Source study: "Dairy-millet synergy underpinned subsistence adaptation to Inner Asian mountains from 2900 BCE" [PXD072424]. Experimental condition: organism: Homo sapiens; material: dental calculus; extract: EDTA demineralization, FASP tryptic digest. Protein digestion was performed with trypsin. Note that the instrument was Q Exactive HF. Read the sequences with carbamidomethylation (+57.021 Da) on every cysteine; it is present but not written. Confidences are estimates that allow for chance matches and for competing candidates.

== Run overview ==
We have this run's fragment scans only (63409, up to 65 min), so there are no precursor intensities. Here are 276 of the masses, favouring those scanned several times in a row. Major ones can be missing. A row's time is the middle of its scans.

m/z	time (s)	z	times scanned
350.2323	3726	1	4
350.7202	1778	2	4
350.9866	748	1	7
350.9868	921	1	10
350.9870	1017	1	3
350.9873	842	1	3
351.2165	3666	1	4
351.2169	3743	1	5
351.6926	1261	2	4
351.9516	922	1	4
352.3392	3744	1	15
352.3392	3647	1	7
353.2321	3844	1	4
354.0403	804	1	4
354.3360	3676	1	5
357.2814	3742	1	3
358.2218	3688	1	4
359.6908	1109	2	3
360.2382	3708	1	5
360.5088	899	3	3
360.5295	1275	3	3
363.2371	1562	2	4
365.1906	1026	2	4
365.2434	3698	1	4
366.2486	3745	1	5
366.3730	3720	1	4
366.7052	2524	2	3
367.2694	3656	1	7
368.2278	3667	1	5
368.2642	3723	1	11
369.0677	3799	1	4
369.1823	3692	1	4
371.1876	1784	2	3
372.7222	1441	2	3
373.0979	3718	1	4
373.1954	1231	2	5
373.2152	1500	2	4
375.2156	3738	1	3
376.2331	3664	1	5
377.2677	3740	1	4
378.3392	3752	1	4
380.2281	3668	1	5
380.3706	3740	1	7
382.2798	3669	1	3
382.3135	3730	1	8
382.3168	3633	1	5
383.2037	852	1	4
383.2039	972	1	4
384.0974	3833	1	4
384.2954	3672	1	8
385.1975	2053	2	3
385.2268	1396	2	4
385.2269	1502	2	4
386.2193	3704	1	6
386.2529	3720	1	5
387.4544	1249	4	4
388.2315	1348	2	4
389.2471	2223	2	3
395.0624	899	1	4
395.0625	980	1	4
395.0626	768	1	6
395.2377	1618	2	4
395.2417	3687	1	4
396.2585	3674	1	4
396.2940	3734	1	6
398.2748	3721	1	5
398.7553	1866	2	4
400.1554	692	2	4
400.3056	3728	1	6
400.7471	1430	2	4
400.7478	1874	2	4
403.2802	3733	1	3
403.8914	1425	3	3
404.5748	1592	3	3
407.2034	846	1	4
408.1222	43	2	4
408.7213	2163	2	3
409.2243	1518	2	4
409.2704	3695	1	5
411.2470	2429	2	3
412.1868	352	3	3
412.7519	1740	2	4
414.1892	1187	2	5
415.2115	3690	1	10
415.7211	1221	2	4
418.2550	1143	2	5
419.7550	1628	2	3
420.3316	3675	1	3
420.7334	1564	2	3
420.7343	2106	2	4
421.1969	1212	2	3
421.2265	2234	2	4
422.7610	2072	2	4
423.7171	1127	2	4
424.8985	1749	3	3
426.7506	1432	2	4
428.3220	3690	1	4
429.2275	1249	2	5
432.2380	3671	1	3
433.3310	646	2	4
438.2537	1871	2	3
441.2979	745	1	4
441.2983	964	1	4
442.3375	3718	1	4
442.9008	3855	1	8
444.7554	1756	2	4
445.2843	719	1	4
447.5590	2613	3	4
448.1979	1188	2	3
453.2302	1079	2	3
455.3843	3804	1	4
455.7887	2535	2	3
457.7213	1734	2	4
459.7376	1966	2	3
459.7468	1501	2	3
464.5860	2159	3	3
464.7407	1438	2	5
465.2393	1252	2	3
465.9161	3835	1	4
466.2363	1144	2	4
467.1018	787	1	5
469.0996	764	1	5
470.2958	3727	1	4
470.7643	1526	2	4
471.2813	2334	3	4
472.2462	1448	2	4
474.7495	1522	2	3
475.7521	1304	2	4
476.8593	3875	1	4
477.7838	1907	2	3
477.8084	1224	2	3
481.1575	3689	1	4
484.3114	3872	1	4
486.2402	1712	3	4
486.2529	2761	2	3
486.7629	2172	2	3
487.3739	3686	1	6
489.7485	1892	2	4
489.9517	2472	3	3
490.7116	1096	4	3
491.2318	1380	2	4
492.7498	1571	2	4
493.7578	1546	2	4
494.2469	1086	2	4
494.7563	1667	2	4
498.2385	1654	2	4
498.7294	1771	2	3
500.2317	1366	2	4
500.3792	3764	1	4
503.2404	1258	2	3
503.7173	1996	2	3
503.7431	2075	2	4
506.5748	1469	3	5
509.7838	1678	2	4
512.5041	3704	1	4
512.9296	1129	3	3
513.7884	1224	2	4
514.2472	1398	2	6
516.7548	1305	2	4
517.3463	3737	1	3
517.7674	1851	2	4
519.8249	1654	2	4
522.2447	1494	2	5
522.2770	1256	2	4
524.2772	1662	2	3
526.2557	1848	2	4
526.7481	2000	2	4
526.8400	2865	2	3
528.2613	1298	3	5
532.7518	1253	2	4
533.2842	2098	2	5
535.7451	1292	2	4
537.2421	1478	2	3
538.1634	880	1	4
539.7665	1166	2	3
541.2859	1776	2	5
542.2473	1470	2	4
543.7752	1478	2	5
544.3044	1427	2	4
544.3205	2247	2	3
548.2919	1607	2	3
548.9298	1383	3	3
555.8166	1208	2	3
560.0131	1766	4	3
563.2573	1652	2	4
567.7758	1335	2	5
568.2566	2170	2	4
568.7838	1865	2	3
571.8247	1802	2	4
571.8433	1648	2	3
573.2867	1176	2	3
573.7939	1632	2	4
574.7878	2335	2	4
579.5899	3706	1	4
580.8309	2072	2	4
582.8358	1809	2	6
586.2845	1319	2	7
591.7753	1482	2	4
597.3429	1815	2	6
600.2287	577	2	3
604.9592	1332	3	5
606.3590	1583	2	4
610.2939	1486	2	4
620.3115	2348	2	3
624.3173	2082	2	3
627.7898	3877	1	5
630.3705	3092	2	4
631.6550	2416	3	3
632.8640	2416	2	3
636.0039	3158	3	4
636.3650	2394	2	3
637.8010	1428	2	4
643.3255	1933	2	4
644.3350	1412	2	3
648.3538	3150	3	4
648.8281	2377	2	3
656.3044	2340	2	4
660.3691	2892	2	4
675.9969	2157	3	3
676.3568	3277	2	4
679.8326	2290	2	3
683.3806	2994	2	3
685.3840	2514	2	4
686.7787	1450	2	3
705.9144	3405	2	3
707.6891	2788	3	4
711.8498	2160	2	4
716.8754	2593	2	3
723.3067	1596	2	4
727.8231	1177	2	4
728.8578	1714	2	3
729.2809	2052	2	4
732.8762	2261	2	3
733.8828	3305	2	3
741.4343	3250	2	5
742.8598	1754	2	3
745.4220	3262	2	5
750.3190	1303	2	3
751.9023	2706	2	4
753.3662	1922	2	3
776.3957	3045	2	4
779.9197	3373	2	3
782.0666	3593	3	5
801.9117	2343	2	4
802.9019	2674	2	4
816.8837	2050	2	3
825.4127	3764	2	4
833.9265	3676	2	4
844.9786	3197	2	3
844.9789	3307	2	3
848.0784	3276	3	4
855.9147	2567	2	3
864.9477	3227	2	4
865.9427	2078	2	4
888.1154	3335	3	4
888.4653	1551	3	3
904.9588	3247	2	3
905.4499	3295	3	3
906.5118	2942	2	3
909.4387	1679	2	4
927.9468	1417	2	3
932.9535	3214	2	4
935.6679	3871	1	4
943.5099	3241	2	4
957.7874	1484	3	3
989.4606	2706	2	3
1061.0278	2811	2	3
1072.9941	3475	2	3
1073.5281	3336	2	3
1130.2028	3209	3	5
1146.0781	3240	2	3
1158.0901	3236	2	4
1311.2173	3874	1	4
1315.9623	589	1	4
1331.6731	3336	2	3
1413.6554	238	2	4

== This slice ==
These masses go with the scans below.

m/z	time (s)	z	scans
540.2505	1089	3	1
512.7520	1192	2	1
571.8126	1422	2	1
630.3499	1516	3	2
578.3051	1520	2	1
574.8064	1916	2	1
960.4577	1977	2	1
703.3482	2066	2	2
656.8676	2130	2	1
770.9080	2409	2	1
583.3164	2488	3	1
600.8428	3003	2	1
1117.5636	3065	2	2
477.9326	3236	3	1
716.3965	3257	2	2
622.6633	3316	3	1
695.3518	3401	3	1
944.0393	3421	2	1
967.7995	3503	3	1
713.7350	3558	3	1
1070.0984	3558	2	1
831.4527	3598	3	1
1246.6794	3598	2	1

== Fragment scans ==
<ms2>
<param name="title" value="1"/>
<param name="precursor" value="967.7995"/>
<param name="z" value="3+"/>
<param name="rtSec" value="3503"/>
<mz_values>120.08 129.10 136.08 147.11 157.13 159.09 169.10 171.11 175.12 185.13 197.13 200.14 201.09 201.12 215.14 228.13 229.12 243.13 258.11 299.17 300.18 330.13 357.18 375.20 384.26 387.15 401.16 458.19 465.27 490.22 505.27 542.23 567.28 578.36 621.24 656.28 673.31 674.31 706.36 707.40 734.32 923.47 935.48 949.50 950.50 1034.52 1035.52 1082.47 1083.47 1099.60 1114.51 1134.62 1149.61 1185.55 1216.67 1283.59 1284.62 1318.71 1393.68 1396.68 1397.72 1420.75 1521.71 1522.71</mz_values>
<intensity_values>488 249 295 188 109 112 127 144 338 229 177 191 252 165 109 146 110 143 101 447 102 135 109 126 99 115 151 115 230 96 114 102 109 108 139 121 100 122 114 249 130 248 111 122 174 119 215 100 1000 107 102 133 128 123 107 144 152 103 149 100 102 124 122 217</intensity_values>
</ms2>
Candidate: ADAEAYLGETVTNAVITVPAYFN[Deamidated]DAER
Confidence in the match: fairly high, 85%
Fragment matches: 175.12: y1+, 375.20: y3+, 490.22: y4+, 1083.47: y9+, 1283.59: y11+, 1396.68: y12+, 258.11: b3+, 387.15: b4+, 458.19: b5+, 734.32: y6-H2O+, 120.08: F immonium, 136.08: Y immonium

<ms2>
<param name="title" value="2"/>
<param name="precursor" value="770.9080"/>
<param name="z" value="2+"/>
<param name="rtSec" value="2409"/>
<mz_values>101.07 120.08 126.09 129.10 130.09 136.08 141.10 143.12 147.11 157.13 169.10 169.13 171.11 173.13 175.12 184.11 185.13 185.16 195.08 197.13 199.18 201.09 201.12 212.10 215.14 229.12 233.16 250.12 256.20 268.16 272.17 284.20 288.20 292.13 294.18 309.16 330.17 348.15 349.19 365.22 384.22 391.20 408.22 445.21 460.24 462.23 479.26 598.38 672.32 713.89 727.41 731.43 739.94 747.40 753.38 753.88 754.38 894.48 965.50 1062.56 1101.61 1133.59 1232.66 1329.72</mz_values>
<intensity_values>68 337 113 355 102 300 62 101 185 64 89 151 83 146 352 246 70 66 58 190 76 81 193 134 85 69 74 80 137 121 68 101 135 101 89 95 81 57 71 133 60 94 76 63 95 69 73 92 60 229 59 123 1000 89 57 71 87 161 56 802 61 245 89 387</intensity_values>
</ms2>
Candidate: NPPVAPAFTASAELR
Confidence in the match: high, 99%
Fragment matches: 175.12: y1+, 288.20: y2+, 747.40: y7+, 965.50: y9+, 1062.56: y10+, 1133.59: y11+, 1232.66: y12+, 1329.72: y13+, 713.89: y14++, 212.10: b2+, 309.16: b3+, 408.22: b4+, 479.26: b5+, 195.08: b2-NH3+, 292.13: b3-NH3+, 391.20: b4-NH3+, 462.23: b5-NH3+, 184.11: a2+, 141.10: int(AP-CO), 143.12: int(VA-CO), 169.10: int(AP), 169.13: int(PV-CO), 171.11: int(VA), 197.13: int(PV), 201.09: int(AE), 268.16: int(PVA), 294.18: int(PPV), 365.22: int(PPVA), 120.08: F immonium

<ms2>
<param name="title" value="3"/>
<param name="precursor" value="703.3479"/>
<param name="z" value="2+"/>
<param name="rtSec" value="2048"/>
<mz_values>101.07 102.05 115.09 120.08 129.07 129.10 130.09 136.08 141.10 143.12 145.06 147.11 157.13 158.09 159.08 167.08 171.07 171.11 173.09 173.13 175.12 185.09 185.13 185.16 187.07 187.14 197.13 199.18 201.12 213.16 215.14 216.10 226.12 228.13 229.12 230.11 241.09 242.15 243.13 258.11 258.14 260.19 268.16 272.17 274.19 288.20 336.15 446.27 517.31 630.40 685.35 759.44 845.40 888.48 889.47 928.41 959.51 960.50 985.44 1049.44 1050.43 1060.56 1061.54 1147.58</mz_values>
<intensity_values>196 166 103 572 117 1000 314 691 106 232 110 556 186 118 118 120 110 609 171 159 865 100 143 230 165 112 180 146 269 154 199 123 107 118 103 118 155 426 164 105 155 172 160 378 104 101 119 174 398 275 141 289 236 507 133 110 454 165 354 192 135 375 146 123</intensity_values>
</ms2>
Candidate: GGSGSTAEEIATAVR
Confidence in the match: high, 99%
Fragment matches: 175.12: y1+, 274.19: y2+, 446.27: y4+, 517.31: y5+, 630.40: y6+, 759.44: y7+, 888.48: y8+, 959.51: y9+, 1060.56: y10+, 1147.58: y11+, 158.09: y1-NH3+, 241.09: b4-H2O+, 102.05: E immonium

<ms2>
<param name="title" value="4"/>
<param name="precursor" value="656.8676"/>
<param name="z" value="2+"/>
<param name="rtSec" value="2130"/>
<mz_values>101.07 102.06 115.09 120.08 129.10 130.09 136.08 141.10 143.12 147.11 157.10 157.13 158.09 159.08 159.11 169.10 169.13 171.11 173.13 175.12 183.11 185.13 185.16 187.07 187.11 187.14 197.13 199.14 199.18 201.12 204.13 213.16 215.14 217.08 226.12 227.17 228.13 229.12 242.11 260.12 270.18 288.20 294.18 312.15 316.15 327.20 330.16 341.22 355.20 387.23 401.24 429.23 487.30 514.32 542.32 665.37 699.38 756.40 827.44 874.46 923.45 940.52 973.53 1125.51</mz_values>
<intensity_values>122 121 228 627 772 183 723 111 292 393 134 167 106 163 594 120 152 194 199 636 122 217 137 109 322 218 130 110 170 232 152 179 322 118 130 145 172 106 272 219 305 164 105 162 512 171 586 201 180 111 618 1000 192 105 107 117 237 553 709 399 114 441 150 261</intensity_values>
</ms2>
Candidate: TGTILAGPDIQAR
Confidence in the match: high, 99%
Fragment matches: 175.12: y1+, 487.30: y4+, 699.38: y6+, 756.40: y7+, 827.44: y8+, 940.52: y9+, 159.08: b2+, 260.12: b3+, 158.09: y1-NH3+, 242.11: b3-H2O+, 355.20: b4-H2O+, 226.12: int(AGP), 101.07: Q immonium

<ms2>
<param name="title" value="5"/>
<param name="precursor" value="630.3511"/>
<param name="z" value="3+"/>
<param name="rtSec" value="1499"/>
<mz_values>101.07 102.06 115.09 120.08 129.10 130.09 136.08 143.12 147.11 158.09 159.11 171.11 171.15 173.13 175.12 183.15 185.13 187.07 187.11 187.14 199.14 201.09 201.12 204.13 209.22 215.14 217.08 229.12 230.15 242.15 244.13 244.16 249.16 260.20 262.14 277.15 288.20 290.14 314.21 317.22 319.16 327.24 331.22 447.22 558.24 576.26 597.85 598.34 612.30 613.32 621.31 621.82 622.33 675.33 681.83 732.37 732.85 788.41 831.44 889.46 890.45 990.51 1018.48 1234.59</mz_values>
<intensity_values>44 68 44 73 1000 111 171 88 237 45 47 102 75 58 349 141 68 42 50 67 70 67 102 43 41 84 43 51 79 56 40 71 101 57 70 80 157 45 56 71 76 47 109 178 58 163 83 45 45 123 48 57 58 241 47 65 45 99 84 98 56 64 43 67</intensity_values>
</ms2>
Candidate: KVVVTKDETTIVEGAGDK
Confidence in the match: fairly high, 90%
Fragment matches: 147.11: y1+, 262.14: y2+, 319.16: y3+, 447.22: y5+, 576.26: y6+, 675.33: y7+, 788.41: y8+, 889.46: y9+, 990.51: y10+, 1234.59: y12+, 732.37: y14++, 831.44: y16++, 327.24: b3+, 129.10: y1-H2O+, 130.09: y1-NH3+, 244.13: y2-H2O+, 314.21: int(TIV), 102.06: E immonium

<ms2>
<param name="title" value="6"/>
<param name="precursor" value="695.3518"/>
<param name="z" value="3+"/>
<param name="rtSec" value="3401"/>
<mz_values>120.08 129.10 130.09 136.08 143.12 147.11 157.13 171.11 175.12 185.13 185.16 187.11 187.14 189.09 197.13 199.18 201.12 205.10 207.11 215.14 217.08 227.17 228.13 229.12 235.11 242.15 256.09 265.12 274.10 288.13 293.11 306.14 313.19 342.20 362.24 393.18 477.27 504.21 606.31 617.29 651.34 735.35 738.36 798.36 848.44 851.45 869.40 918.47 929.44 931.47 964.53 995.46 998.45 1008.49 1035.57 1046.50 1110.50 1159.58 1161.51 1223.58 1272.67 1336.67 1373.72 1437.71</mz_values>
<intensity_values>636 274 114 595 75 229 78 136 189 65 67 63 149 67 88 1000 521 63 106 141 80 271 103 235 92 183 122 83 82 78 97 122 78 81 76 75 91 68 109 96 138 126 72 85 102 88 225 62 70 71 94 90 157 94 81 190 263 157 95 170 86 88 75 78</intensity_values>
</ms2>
Candidate: TWIFSGRCGLTGRPGFGGR selected as M+2
Confidence in the match: medium, 65%
Fragment matches: 175.12: y1+, 288.13: b2+, 848.44: b7+, 1008.49: b8+, 738.36: b13-NH3++, 120.08: F immonium

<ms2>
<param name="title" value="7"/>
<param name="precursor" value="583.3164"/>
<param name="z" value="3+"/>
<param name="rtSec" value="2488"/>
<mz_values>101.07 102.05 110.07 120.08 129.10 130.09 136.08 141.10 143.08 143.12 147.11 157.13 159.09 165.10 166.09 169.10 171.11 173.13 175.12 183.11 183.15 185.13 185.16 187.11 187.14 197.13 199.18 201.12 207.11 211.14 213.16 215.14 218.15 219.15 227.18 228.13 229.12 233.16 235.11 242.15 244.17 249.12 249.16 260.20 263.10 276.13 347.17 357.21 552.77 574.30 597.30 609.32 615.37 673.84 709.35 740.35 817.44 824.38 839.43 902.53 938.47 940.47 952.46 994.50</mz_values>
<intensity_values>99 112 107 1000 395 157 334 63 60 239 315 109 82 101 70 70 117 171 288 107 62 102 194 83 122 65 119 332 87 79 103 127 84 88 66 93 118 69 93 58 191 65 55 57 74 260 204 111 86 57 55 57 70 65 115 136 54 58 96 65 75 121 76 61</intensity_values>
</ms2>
Candidate: RDPEVLEHQLEALAK
Confidence in the match: high, 98%
Fragment matches: 147.11: y1+, 218.15: y2+, 597.30: b5+, 839.43: b7+, 552.77: b9++, 609.32: b10++, 673.84: b11++, 709.35: b12++, 129.10: y1-H2O+, 130.09: y1-NH3+, 201.12: y2-NH3+, 101.07: Q immonium, 102.05: E immonium, 110.07: H immonium

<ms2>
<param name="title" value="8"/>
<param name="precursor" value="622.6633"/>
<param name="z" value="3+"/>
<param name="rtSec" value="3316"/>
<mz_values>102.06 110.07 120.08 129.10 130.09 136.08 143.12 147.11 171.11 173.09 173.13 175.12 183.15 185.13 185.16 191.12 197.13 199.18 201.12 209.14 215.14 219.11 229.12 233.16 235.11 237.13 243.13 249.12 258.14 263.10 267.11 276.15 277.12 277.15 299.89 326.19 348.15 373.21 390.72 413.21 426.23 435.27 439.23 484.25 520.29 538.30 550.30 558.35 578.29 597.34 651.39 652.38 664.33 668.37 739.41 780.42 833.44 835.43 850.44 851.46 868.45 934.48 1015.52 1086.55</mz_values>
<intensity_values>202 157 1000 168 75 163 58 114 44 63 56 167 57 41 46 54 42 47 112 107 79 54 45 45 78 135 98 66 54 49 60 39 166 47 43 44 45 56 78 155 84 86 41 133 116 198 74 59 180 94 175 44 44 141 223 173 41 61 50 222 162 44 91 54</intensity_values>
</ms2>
Candidate: HVTTVLEAFEAALAHEK
Confidence in the match: high, 99%
Fragment matches: 147.11: y1+, 276.15: y2+, 413.21: y3+, 484.25: y4+, 597.34: y5+, 668.37: y6+, 739.41: y7+, 868.45: y8+, 1015.52: y9+, 1086.55: y10+, 237.13: b2+, 439.23: b4+, 538.30: b5+, 651.39: b6+, 326.19: b6++, 780.42: b7+, 390.72: b7++, 851.46: b8+, 426.23: b8++, 129.10: y1-H2O+, 130.09: y1-NH3+, 258.14: y2-H2O+, 850.44: y8-H2O+, 520.29: b5-H2O+, 833.44: b8-H2O+, 209.14: a2+, 173.13: int(VT-CO), 185.13: int(AL), 191.12: int(AF-CO), 201.12: int(VT), 215.14: int(LE-CO), 219.11: int(AF), 243.13: int(LE), 249.12: int(FE-CO), 267.11: int(HE), 277.12: int(FE), 348.15: int(EAF), 102.06: E immonium, 110.07: H immonium, 120.08: F immonium

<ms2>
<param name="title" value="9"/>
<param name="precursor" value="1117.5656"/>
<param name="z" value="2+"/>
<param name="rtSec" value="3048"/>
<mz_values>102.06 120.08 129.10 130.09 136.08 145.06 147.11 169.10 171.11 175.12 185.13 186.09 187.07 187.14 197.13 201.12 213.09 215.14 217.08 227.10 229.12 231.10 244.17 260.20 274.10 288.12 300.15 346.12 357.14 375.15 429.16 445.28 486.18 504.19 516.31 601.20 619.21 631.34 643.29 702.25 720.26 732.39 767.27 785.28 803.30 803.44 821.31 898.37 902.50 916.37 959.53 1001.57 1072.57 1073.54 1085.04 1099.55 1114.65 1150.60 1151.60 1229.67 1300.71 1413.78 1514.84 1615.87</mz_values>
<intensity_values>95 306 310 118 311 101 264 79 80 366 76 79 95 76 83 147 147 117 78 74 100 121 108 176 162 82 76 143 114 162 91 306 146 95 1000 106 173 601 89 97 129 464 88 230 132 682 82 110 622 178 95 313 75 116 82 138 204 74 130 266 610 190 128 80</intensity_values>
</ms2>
Candidate: SGETEDTTIADLVVATN[Deamidated]AGQIK
Confidence in the match: high, 99%
Fragment matches: 147.11: y1+, 260.20: y2+, 445.28: y4+, 516.31: y5+, 631.34: y6+, 732.39: y7+, 803.44: y8+, 902.50: y9+, 1001.57: y10+, 1114.65: y11+, 1229.67: y12+, 1300.71: y13+, 1413.78: y14+, 1514.84: y15+, 1615.87: y16+, 145.06: b2+, 274.10: b3+, 375.15: b4+, 504.19: b5+, 619.21: b6+, 720.26: b7+, 821.31: b8+, 129.10: y1-H2O+, 130.09: y1-NH3+, 357.14: b4-H2O+, 486.18: b5-H2O+, 601.20: b6-H2O+, 702.25: b7-H2O+, 803.30: b8-H2O+, 171.11: int(VA), 185.13: int(IA), 186.09: int(GQ), 187.07: int(GE), 187.14: int(TI-CO), 197.13: int(TI-H2O), 201.12: int(DL-CO), 213.09: int(ET-H2O), 215.14: int(TI), 217.08: int(DT), 229.12: int(DL), 231.10: int(ET), 288.12: int(GET), 346.12: int(TED), 102.06: E immonium

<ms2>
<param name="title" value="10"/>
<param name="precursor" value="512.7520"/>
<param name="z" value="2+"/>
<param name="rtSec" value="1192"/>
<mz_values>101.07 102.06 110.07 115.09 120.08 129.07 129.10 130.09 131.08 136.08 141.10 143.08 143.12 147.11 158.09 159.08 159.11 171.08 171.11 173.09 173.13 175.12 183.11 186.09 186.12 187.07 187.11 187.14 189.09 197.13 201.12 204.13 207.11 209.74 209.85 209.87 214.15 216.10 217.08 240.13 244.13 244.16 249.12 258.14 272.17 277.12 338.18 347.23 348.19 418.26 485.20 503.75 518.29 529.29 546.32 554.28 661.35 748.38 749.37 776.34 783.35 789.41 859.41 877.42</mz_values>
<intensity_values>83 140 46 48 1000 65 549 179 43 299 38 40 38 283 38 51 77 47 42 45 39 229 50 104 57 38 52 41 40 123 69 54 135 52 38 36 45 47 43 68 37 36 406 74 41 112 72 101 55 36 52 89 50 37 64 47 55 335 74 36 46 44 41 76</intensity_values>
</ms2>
Candidate: FESN[Deamidated]QATVK
Confidence in the match: fairly high, 95%
Fragment matches: 147.11: y1+, 347.23: y3+, 418.26: y4+, 546.32: y5+, 661.35: y6+, 748.38: y7+, 877.42: y8+, 277.12: b2+, 129.10: y1-H2O+, 130.09: y1-NH3+, 201.12: y4-NH3++, 529.29: y5-NH3+, 859.41: y8-H2O+, 249.12: a2+, 503.75: precursor-H2O++, 173.09: int(AT), 189.09: int(ES-CO), 217.08: int(ES), 101.07: Q immonium, 102.06: E immonium, 120.08: F immonium

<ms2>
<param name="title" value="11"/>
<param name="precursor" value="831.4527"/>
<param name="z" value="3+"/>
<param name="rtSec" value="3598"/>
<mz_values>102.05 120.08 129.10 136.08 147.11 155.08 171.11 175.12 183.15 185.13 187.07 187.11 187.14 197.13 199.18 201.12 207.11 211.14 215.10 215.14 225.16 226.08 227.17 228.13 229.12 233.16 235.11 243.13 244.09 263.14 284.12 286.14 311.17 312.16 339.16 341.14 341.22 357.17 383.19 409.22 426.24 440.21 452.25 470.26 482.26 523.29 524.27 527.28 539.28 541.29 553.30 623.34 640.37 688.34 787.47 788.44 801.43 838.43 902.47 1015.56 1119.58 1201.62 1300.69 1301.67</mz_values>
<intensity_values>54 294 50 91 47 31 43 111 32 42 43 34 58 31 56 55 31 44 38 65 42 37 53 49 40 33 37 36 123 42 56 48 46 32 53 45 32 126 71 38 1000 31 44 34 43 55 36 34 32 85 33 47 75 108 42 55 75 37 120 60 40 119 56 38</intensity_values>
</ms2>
Candidate: ENLLAVLGPGEVVGELTLFDPGPR
Confidence in the match: high, 99%
Fragment matches: 175.12: y1+, 426.24: y4+, 688.34: y6+, 801.43: y7+, 902.47: y8+, 1015.56: y9+, 1201.62: y11+, 1300.69: y12+, 788.44: y23+++, 244.09: b2+, 357.17: b3+, 470.26: b4+, 640.37: b6+, 409.22: y4-NH3+, 226.08: b2-H2O+, 339.16: b3-H2O+, 452.25: b4-H2O+, 523.29: b5-H2O+, 524.27: b5-NH3+, 623.34: b6-NH3+, 102.05: a1+, 155.08: int(GP), 171.11: int(AV), 185.13: int(LA), 187.07: int(GE), 187.14: int(LT-CO), 197.13: int(LT-H2O), 199.18: int(LL-CO), 201.12: int(EV-CO), 215.14: int(LT), 227.17: int(LL), 228.13: int(NL), 229.12: int(EV), 243.13: int(EL), 284.12: int(PGE), 286.14: int(GEV), 341.14: int(GPGE), 341.22: int(NLL), 383.19: int(PGEV), 482.26: int(PGEVV), 539.28: int(PGEVVG), 120.08: F immonium

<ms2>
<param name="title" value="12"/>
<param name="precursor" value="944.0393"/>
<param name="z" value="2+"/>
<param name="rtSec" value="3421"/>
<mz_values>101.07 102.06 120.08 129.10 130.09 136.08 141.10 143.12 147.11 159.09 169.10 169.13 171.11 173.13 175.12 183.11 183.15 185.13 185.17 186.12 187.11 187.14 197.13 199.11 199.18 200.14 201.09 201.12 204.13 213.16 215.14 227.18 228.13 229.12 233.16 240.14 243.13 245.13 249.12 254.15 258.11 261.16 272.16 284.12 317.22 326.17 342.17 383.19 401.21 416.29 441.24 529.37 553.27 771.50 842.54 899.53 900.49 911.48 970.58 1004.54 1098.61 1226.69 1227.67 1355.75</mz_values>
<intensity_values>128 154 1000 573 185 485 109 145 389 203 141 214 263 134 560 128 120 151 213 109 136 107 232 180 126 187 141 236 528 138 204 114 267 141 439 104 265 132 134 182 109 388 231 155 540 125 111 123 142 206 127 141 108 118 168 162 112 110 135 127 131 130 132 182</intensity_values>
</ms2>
Candidate: LFTGLEQQQALELVLGK
Confidence in the match: high, 99%
Fragment matches: 147.11: y1+, 204.13: y2+, 317.22: y3+, 416.29: y4+, 529.37: y5+, 771.50: y7+, 842.54: y8+, 970.58: y9+, 1355.75: y12+, 261.16: b2+, 129.10: y1-H2O+, 130.09: y1-NH3+, 186.12: y2-H2O+, 187.11: y2-NH3+, 401.21: b4-H2O+, 233.16: a2+, 254.15: int(TGL-H2O), 272.16: int(TGL), 101.07: Q immonium, 102.06: E immonium, 120.08: F immonium

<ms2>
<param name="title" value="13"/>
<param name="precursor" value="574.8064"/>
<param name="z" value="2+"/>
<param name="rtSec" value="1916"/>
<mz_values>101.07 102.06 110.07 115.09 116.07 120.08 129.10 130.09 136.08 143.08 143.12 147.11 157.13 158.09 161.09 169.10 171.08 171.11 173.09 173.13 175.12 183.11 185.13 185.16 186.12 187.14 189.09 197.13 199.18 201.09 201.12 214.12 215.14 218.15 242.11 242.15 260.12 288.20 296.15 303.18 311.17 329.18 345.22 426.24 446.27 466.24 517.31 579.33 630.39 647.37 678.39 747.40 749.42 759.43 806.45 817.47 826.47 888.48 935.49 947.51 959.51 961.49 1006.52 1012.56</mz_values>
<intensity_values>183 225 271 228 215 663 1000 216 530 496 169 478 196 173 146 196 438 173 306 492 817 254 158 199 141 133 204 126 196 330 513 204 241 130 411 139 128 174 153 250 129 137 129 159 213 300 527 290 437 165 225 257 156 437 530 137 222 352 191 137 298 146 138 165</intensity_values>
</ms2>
Candidate: AAAEGAVLGAYR
Confidence in the match: high, 99%
Fragment matches: 175.12: y1+, 466.24: y4+, 579.33: y5+, 678.39: y6+, 749.42: y7+, 806.45: y8+, 935.49: y9+, 1006.52: y10+, 143.08: b2+, 214.12: b3+, 158.09: y1-NH3+, 115.09: a2+, 186.12: a3+, 242.15: int(LGA), 102.06: E immonium, 136.08: Y immonium

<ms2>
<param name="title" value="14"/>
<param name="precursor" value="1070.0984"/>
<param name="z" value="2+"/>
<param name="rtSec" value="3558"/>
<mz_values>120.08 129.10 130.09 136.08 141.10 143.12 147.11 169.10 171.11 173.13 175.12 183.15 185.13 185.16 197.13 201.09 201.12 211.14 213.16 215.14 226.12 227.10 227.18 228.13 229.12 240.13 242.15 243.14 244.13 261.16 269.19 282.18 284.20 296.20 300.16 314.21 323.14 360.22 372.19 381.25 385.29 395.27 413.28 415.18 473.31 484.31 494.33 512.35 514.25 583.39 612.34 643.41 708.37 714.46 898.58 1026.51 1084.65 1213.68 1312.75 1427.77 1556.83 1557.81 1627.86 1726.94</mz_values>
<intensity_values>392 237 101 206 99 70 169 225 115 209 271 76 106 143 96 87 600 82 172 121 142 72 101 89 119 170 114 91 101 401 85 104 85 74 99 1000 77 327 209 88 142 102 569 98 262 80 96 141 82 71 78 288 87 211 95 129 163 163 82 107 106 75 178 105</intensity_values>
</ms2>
Candidate: SLLVVAEDVEGEALAGLIVNK
Confidence in the match: high, 99%
Fragment matches: 147.11: y1+, 261.16: y2+, 360.22: y3+, 473.31: y4+, 643.41: y6+, 714.46: y7+, 898.58: y9+, 1084.65: y11+, 1213.68: y12+, 1312.75: y13+, 1427.77: y14+, 1556.83: y15+, 1627.86: y16+, 1726.94: y17+, 201.12: b2+, 314.21: b3+, 413.28: b4+, 512.35: b5+, 583.39: b6+, 129.10: y1-H2O+, 130.09: y1-NH3+, 244.13: y2-NH3+, 296.20: b3-H2O+, 395.27: b4-H2O+, 494.33: b5-H2O+, 173.13: a2+, 143.12: int(VA-CO), 171.11: int(VA), 185.13: int(AL), 185.16: int(LV-CO), 201.09: int(AE), 213.16: int(LV), 227.18: int(LL), 229.12: int(VE), 242.15: int(LAG), 284.20: int(GLI), 300.16: int(VAE), 415.18: int(VAED)

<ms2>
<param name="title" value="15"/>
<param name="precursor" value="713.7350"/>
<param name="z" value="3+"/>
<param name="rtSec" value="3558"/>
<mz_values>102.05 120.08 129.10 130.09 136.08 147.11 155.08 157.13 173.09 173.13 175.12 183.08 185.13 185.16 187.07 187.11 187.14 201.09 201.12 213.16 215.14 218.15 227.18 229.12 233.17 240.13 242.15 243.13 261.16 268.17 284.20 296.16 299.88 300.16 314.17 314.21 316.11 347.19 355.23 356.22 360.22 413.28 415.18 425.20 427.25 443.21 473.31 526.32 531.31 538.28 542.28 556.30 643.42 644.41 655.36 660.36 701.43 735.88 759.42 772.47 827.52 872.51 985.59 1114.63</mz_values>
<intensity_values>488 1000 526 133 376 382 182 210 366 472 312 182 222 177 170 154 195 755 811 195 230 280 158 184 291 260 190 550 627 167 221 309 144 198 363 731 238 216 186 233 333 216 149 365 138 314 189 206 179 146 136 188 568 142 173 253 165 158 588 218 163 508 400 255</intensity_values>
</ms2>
Same neutral mass as scan 14, in a different charge state and at about the same time. Recurring here: scan 14's b2+, b3+, b4+, y1+, y2+, y3+, y4+ and y6+.
Candidate: SLLVVAEDVEGEALAGLIVNK
Confidence in the match: fairly high, 90%
Fragment matches: 147.11: y1+, 261.16: y2+, 360.22: y3+, 473.31: y4+, 643.42: y6+, 201.12: b2+, 314.21: b3+, 413.28: b4+, 129.10: y1-H2O+, 130.09: y1-NH3+, 173.13: a2+, 242.15: int(LAG), 284.20: int(GLI), 296.16: int(EAL-H2O), 300.16: int(VAE), 314.17: int(EAL), 316.11: int(AED), 355.23: int(LAGL), 415.18: int(VAED), 102.05: E immonium

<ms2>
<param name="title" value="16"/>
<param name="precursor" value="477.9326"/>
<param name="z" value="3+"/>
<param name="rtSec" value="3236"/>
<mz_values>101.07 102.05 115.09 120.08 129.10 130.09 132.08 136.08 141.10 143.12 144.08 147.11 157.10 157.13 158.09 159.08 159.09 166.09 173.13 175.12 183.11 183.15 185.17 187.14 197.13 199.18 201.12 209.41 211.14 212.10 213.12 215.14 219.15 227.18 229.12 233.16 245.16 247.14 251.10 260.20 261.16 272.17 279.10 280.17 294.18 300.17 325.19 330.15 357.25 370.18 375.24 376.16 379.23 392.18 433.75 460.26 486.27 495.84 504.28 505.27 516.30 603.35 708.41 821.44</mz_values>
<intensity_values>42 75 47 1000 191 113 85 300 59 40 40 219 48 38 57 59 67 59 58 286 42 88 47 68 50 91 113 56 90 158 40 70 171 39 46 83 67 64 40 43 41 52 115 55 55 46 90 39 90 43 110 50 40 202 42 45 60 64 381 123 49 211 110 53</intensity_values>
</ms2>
Candidate: YDLIPNLVETVR
Confidence in the match: high, 99%
Fragment matches: 175.12: y1+, 375.24: y3+, 504.28: y4+, 603.35: y5+, 279.10: b2+, 392.18: b3+, 158.09: y1-NH3+, 486.27: y4-H2O+, 251.10: a2+, 325.19: int(IPN), 102.05: E immonium, 136.08: Y immonium

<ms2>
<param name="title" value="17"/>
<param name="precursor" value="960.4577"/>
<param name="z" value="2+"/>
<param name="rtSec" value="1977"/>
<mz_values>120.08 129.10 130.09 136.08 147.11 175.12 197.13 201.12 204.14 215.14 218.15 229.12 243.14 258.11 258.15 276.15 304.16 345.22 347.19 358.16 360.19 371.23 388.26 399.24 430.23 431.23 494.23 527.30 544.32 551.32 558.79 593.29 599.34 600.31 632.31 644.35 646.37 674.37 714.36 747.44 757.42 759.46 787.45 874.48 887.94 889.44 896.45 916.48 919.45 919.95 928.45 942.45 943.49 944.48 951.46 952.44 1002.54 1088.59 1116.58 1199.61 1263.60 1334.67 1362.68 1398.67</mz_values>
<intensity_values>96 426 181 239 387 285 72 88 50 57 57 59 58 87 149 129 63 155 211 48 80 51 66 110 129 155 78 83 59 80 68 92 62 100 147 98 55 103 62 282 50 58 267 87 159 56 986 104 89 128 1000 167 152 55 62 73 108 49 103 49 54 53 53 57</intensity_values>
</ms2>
Candidate: RIEQFLSQNM[Oxidation]YM[Oxidation]AEK
Confidence in the match: high, 99%
Fragment matches: 147.11: y1+, 276.15: y2+, 347.19: y3+, 494.23: y4+, 399.24: b3+, 527.30: b4+, 674.37: b5+, 787.45: b6+, 874.48: b7+, 1002.54: b8+, 1116.58: b9+, 558.79: b9++, 1263.60: b10+, 632.31: b10++, 129.10: y1-H2O+, 130.09: y1-NH3+, 258.15: y2-H2O+, 430.23: y4-CH4SO+, 593.29: y5-CH4SO+, 1199.61: b10-CH4SO+, 1362.68: b11-CH4SO+, 371.23: a3+, 928.45: precursor-CH4SO++, 951.46: precursor-H2O++, 120.08: F immonium, 136.08: Y immonium

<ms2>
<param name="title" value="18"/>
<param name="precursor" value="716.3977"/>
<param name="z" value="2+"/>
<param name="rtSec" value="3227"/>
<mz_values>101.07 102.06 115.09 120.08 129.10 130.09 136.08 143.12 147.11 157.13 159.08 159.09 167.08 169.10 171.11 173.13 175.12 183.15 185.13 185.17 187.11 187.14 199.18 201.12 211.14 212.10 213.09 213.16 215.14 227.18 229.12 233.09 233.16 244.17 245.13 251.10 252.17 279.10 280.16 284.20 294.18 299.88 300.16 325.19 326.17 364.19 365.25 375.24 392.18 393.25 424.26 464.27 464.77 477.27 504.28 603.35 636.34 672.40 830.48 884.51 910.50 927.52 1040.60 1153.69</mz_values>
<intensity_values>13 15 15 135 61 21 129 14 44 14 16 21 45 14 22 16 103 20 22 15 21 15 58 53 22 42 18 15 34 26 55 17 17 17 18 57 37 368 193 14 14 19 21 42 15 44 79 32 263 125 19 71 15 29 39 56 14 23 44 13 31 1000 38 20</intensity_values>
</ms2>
The same neutral mass as scan 16, in a different charge state and at about the same time. Shared peaks include scan 16's b2+, b3+, y1+, y3+, y4+ and y5+.
Candidate: YDLIPNLVETVR
Confidence in the match: high, 99%
Fragment matches: 175.12: y1+, 375.24: y3+, 504.28: y4+, 603.35: y5+, 830.48: y7+, 927.52: y8+, 464.27: y8++, 1040.60: y9+, 1153.69: y10+, 279.10: b2+, 392.18: b3+, 910.50: b8-H2O+, 251.10: a2+, 364.19: a3+, 173.13: int(TV-CO), 183.15: int(IP-CO), 185.17: int(LV-CO), 199.18: int(LI-CO), 201.12: int(TV), 211.14: int(IP), 212.10: int(PN), 213.16: int(LV), 227.18: int(LI), 229.12: int(DL), 325.19: int(IPN), 424.26: int(PNLV), 102.06: E immonium, 136.08: Y immonium

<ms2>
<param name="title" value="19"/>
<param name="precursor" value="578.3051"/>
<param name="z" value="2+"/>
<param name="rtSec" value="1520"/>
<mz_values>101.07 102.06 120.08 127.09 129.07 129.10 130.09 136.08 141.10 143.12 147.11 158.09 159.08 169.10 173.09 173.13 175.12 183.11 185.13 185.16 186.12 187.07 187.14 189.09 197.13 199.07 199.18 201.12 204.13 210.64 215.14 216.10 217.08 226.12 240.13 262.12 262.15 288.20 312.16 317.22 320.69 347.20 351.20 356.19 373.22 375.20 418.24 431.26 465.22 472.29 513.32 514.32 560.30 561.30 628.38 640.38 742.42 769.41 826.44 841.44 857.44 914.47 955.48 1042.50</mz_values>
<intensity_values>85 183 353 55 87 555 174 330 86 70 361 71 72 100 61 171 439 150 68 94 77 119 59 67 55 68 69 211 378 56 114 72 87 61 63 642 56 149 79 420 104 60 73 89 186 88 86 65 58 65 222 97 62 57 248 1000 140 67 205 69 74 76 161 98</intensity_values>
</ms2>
Candidate: LSEGEPAVPTR
Confidence in the match: high, 99%
Fragment matches: 175.12: y1+, 373.22: y3+, 472.29: y4+, 640.38: y6+, 320.69: y6++, 826.44: y8+, 955.48: y9+, 1042.50: y10+, 201.12: b2+, 158.09: y1-NH3+, 356.19: y3-NH3+, 183.11: b2-H2O+, 312.16: b3-H2O+, 173.13: a2+, 102.06: E immonium

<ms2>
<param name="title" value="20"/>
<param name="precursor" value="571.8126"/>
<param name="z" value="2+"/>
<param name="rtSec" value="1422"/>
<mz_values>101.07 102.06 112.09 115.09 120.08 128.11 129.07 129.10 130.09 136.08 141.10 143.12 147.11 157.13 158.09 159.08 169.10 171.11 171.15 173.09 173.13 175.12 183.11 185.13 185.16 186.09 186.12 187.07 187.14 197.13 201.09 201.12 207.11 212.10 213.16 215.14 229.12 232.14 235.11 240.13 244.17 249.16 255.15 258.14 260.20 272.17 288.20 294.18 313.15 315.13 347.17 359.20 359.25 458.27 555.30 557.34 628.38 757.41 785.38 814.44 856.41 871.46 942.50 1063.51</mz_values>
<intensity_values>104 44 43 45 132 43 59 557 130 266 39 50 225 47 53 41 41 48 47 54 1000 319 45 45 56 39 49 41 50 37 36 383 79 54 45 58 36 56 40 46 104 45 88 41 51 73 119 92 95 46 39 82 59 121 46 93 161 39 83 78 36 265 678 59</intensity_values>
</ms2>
Candidate: TVAGGEAVVSPR
Confidence in the match: high, 99%
Fragment matches: 175.12: y1+, 272.17: y2+, 359.20: y3+, 458.27: y4+, 557.34: y5+, 628.38: y6+, 757.41: y7+, 814.44: y8+, 942.50: y10+, 201.12: b2+, 871.46: b10+, 158.09: y1-NH3+, 255.15: y2-NH3+, 183.11: b2-H2O+, 173.13: a2+, 244.17: a3+, 101.07: int(AG-CO), 129.07: int(AG), 143.12: int(VA-CO), 159.08: int(GE-CO), 171.11: int(VA), 173.09: int(EA-CO), 186.09: int(AGG), 187.07: int(GE), 201.09: int(EA), 315.13: int(AGGE), 102.06: E immonium, 112.09: R-NH3 immonium

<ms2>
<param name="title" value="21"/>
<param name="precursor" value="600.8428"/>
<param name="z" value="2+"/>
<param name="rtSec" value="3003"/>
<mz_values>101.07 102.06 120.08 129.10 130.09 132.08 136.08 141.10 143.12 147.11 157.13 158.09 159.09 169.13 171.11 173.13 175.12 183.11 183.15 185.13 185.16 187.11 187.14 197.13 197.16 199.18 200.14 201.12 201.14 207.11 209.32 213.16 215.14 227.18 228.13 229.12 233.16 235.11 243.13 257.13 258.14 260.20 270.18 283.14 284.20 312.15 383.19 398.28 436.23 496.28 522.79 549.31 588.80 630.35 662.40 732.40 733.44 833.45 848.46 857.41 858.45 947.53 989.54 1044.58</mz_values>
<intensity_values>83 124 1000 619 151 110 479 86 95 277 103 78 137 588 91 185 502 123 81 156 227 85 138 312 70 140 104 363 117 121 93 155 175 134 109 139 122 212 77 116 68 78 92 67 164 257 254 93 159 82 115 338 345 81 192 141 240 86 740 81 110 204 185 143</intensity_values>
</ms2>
Candidate: GVPVDAIIFGGR
Confidence in the match: high, 99%
Fragment matches: 175.12: y1+, 436.23: y4+, 549.31: y5+, 662.40: y6+, 733.44: y7+, 848.46: y8+, 947.53: y9+, 1044.58: y10+, 522.79: y10++, 158.09: y1-NH3+, 129.10: a2+, 312.15: int(PVD), 383.19: int(PVDA), 496.28: int(PVDAI), 120.08: F immonium

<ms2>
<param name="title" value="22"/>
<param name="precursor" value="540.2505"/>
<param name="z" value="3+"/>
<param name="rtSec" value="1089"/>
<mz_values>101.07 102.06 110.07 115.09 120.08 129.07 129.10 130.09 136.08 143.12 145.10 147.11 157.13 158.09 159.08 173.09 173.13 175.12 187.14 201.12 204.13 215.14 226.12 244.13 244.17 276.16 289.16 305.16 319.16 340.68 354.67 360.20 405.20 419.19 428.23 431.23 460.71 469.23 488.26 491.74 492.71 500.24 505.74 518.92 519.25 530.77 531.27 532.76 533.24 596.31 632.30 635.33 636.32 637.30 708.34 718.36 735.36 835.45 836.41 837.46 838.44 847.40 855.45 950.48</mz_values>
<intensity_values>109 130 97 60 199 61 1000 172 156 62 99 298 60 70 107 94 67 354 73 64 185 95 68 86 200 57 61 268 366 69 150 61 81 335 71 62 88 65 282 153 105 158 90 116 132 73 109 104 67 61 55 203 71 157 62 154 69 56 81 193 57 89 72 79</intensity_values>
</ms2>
Candidate: VREDHAEM[Oxidation]FGAANR
Confidence in the match: high, 99%
Fragment matches: 175.12: y1+, 289.16: y2+, 360.20: y3+, 431.23: y4+, 488.26: y5+, 635.33: y6+, 500.24: b4+, 637.30: b5+, 319.16: b5++, 708.34: b6+, 354.67: b6++, 419.19: b7++, 492.71: b8++, 158.09: y1-NH3+, 718.36: y7-CH4SO+, 847.40: y8-CH4SO+, 120.08: b2-NH3++, 518.92: precursor-CH4SO+++, 102.06: E immonium, 110.07: H immonium, 519.25: precursor-CH4SO+++ isotope

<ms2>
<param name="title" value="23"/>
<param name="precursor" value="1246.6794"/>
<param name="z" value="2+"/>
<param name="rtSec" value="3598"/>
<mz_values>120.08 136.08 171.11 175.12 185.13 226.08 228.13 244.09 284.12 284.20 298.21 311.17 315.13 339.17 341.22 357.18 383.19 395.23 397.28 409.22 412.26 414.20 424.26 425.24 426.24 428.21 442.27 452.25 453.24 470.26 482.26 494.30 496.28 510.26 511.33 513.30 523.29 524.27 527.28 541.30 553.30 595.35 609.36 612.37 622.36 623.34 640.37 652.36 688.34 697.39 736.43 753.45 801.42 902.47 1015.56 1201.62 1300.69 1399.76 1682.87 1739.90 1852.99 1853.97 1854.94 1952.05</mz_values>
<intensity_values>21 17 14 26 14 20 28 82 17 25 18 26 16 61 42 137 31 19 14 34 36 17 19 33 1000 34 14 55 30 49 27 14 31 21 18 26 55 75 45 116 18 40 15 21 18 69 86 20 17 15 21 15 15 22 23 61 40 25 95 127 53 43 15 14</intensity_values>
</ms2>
The same neutral mass as scan 11, in a different charge state and at about the same time. The peaks in common include scan 11's y1+, y4+, y6+, y7+, y8+, y9+, y11+ and y12+.
Candidate: ENLLAVLGPGEVVGELTLFDPGPR
Confidence in the match: high, 99%
Fragment matches: 175.12: y1+, 426.24: y4+, 688.34: y6+, 801.42: y7+, 902.47: y8+, 1015.56: y9+, 1201.62: y11+, 1300.69: y12+, 1399.76: y13+, 1682.87: y16+, 1739.90: y17+, 1852.99: y18+, 244.09: b2+, 357.18: b3+, 470.26: b4+, 541.30: b5+, 640.37: b6+, 753.45: b7+, 409.22: y4-NH3+, 226.08: b2-H2O+, 339.17: b3-H2O+, 452.25: b4-H2O+, 453.24: b4-NH3+, 523.29: b5-H2O+, 524.27: b5-NH3+, 622.36: b6-H2O+, 623.34: b6-NH3+, 736.43: b7-NH3+, 442.27: a4+, 513.30: a5+, 612.37: a6+, 171.11: int(AV), 185.13: int(LA), 228.13: int(NL), 284.12: int(PGE), 284.20: int(LAV), 298.21: int(LLA), 341.22: int(NLL), 383.19: int(PGEV), 412.26: int(NLLA), 482.26: int(PGEVV), 120.08: F immonium

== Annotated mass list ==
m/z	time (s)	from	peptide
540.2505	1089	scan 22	VREDHAEM[Oxidation]FGAANR
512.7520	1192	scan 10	FESN[Deamidated]QATVK
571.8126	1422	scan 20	TVAGGEAVVSPR
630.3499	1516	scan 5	KVVVTKDETTIVEGAGDK
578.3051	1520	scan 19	LSEGEPAVPTR
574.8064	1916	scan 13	AAAEGAVLGAYR
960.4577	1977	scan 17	RIEQFLSQNM[Oxidation]YM[Oxidation]AEK
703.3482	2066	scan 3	GGSGSTAEEIATAVR
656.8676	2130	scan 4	TGTILAGPDIQAR
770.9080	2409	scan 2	NPPVAPAFTASAELR
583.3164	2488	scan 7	RDPEVLEHQLEALAK
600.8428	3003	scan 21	GVPVDAIIFGGR
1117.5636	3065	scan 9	SGETEDTTIADLVVATN[Deamidated]AGQIK
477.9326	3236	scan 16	YDLIPNLVETVR
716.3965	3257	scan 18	YDLIPNLVETVR
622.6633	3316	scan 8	HVTTVLEAFEAALAHEK
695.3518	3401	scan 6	TWIFSGRCGLTGRPGFGGR selected as M+2 (uncertain)
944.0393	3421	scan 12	LFTGLEQQQALELVLGK
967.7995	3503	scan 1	ADAEAYLGETVTNAVITVPAYFN[Deamidated]DAER
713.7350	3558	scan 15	SLLVVAEDVEGEALAGLIVNK
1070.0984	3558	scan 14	SLLVVAEDVEGEALAGLIVNK
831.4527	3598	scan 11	ENLLAVLGPGEVVGELTLFDPGPR
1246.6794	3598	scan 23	ENLLAVLGPGEVVGELTLFDPGPR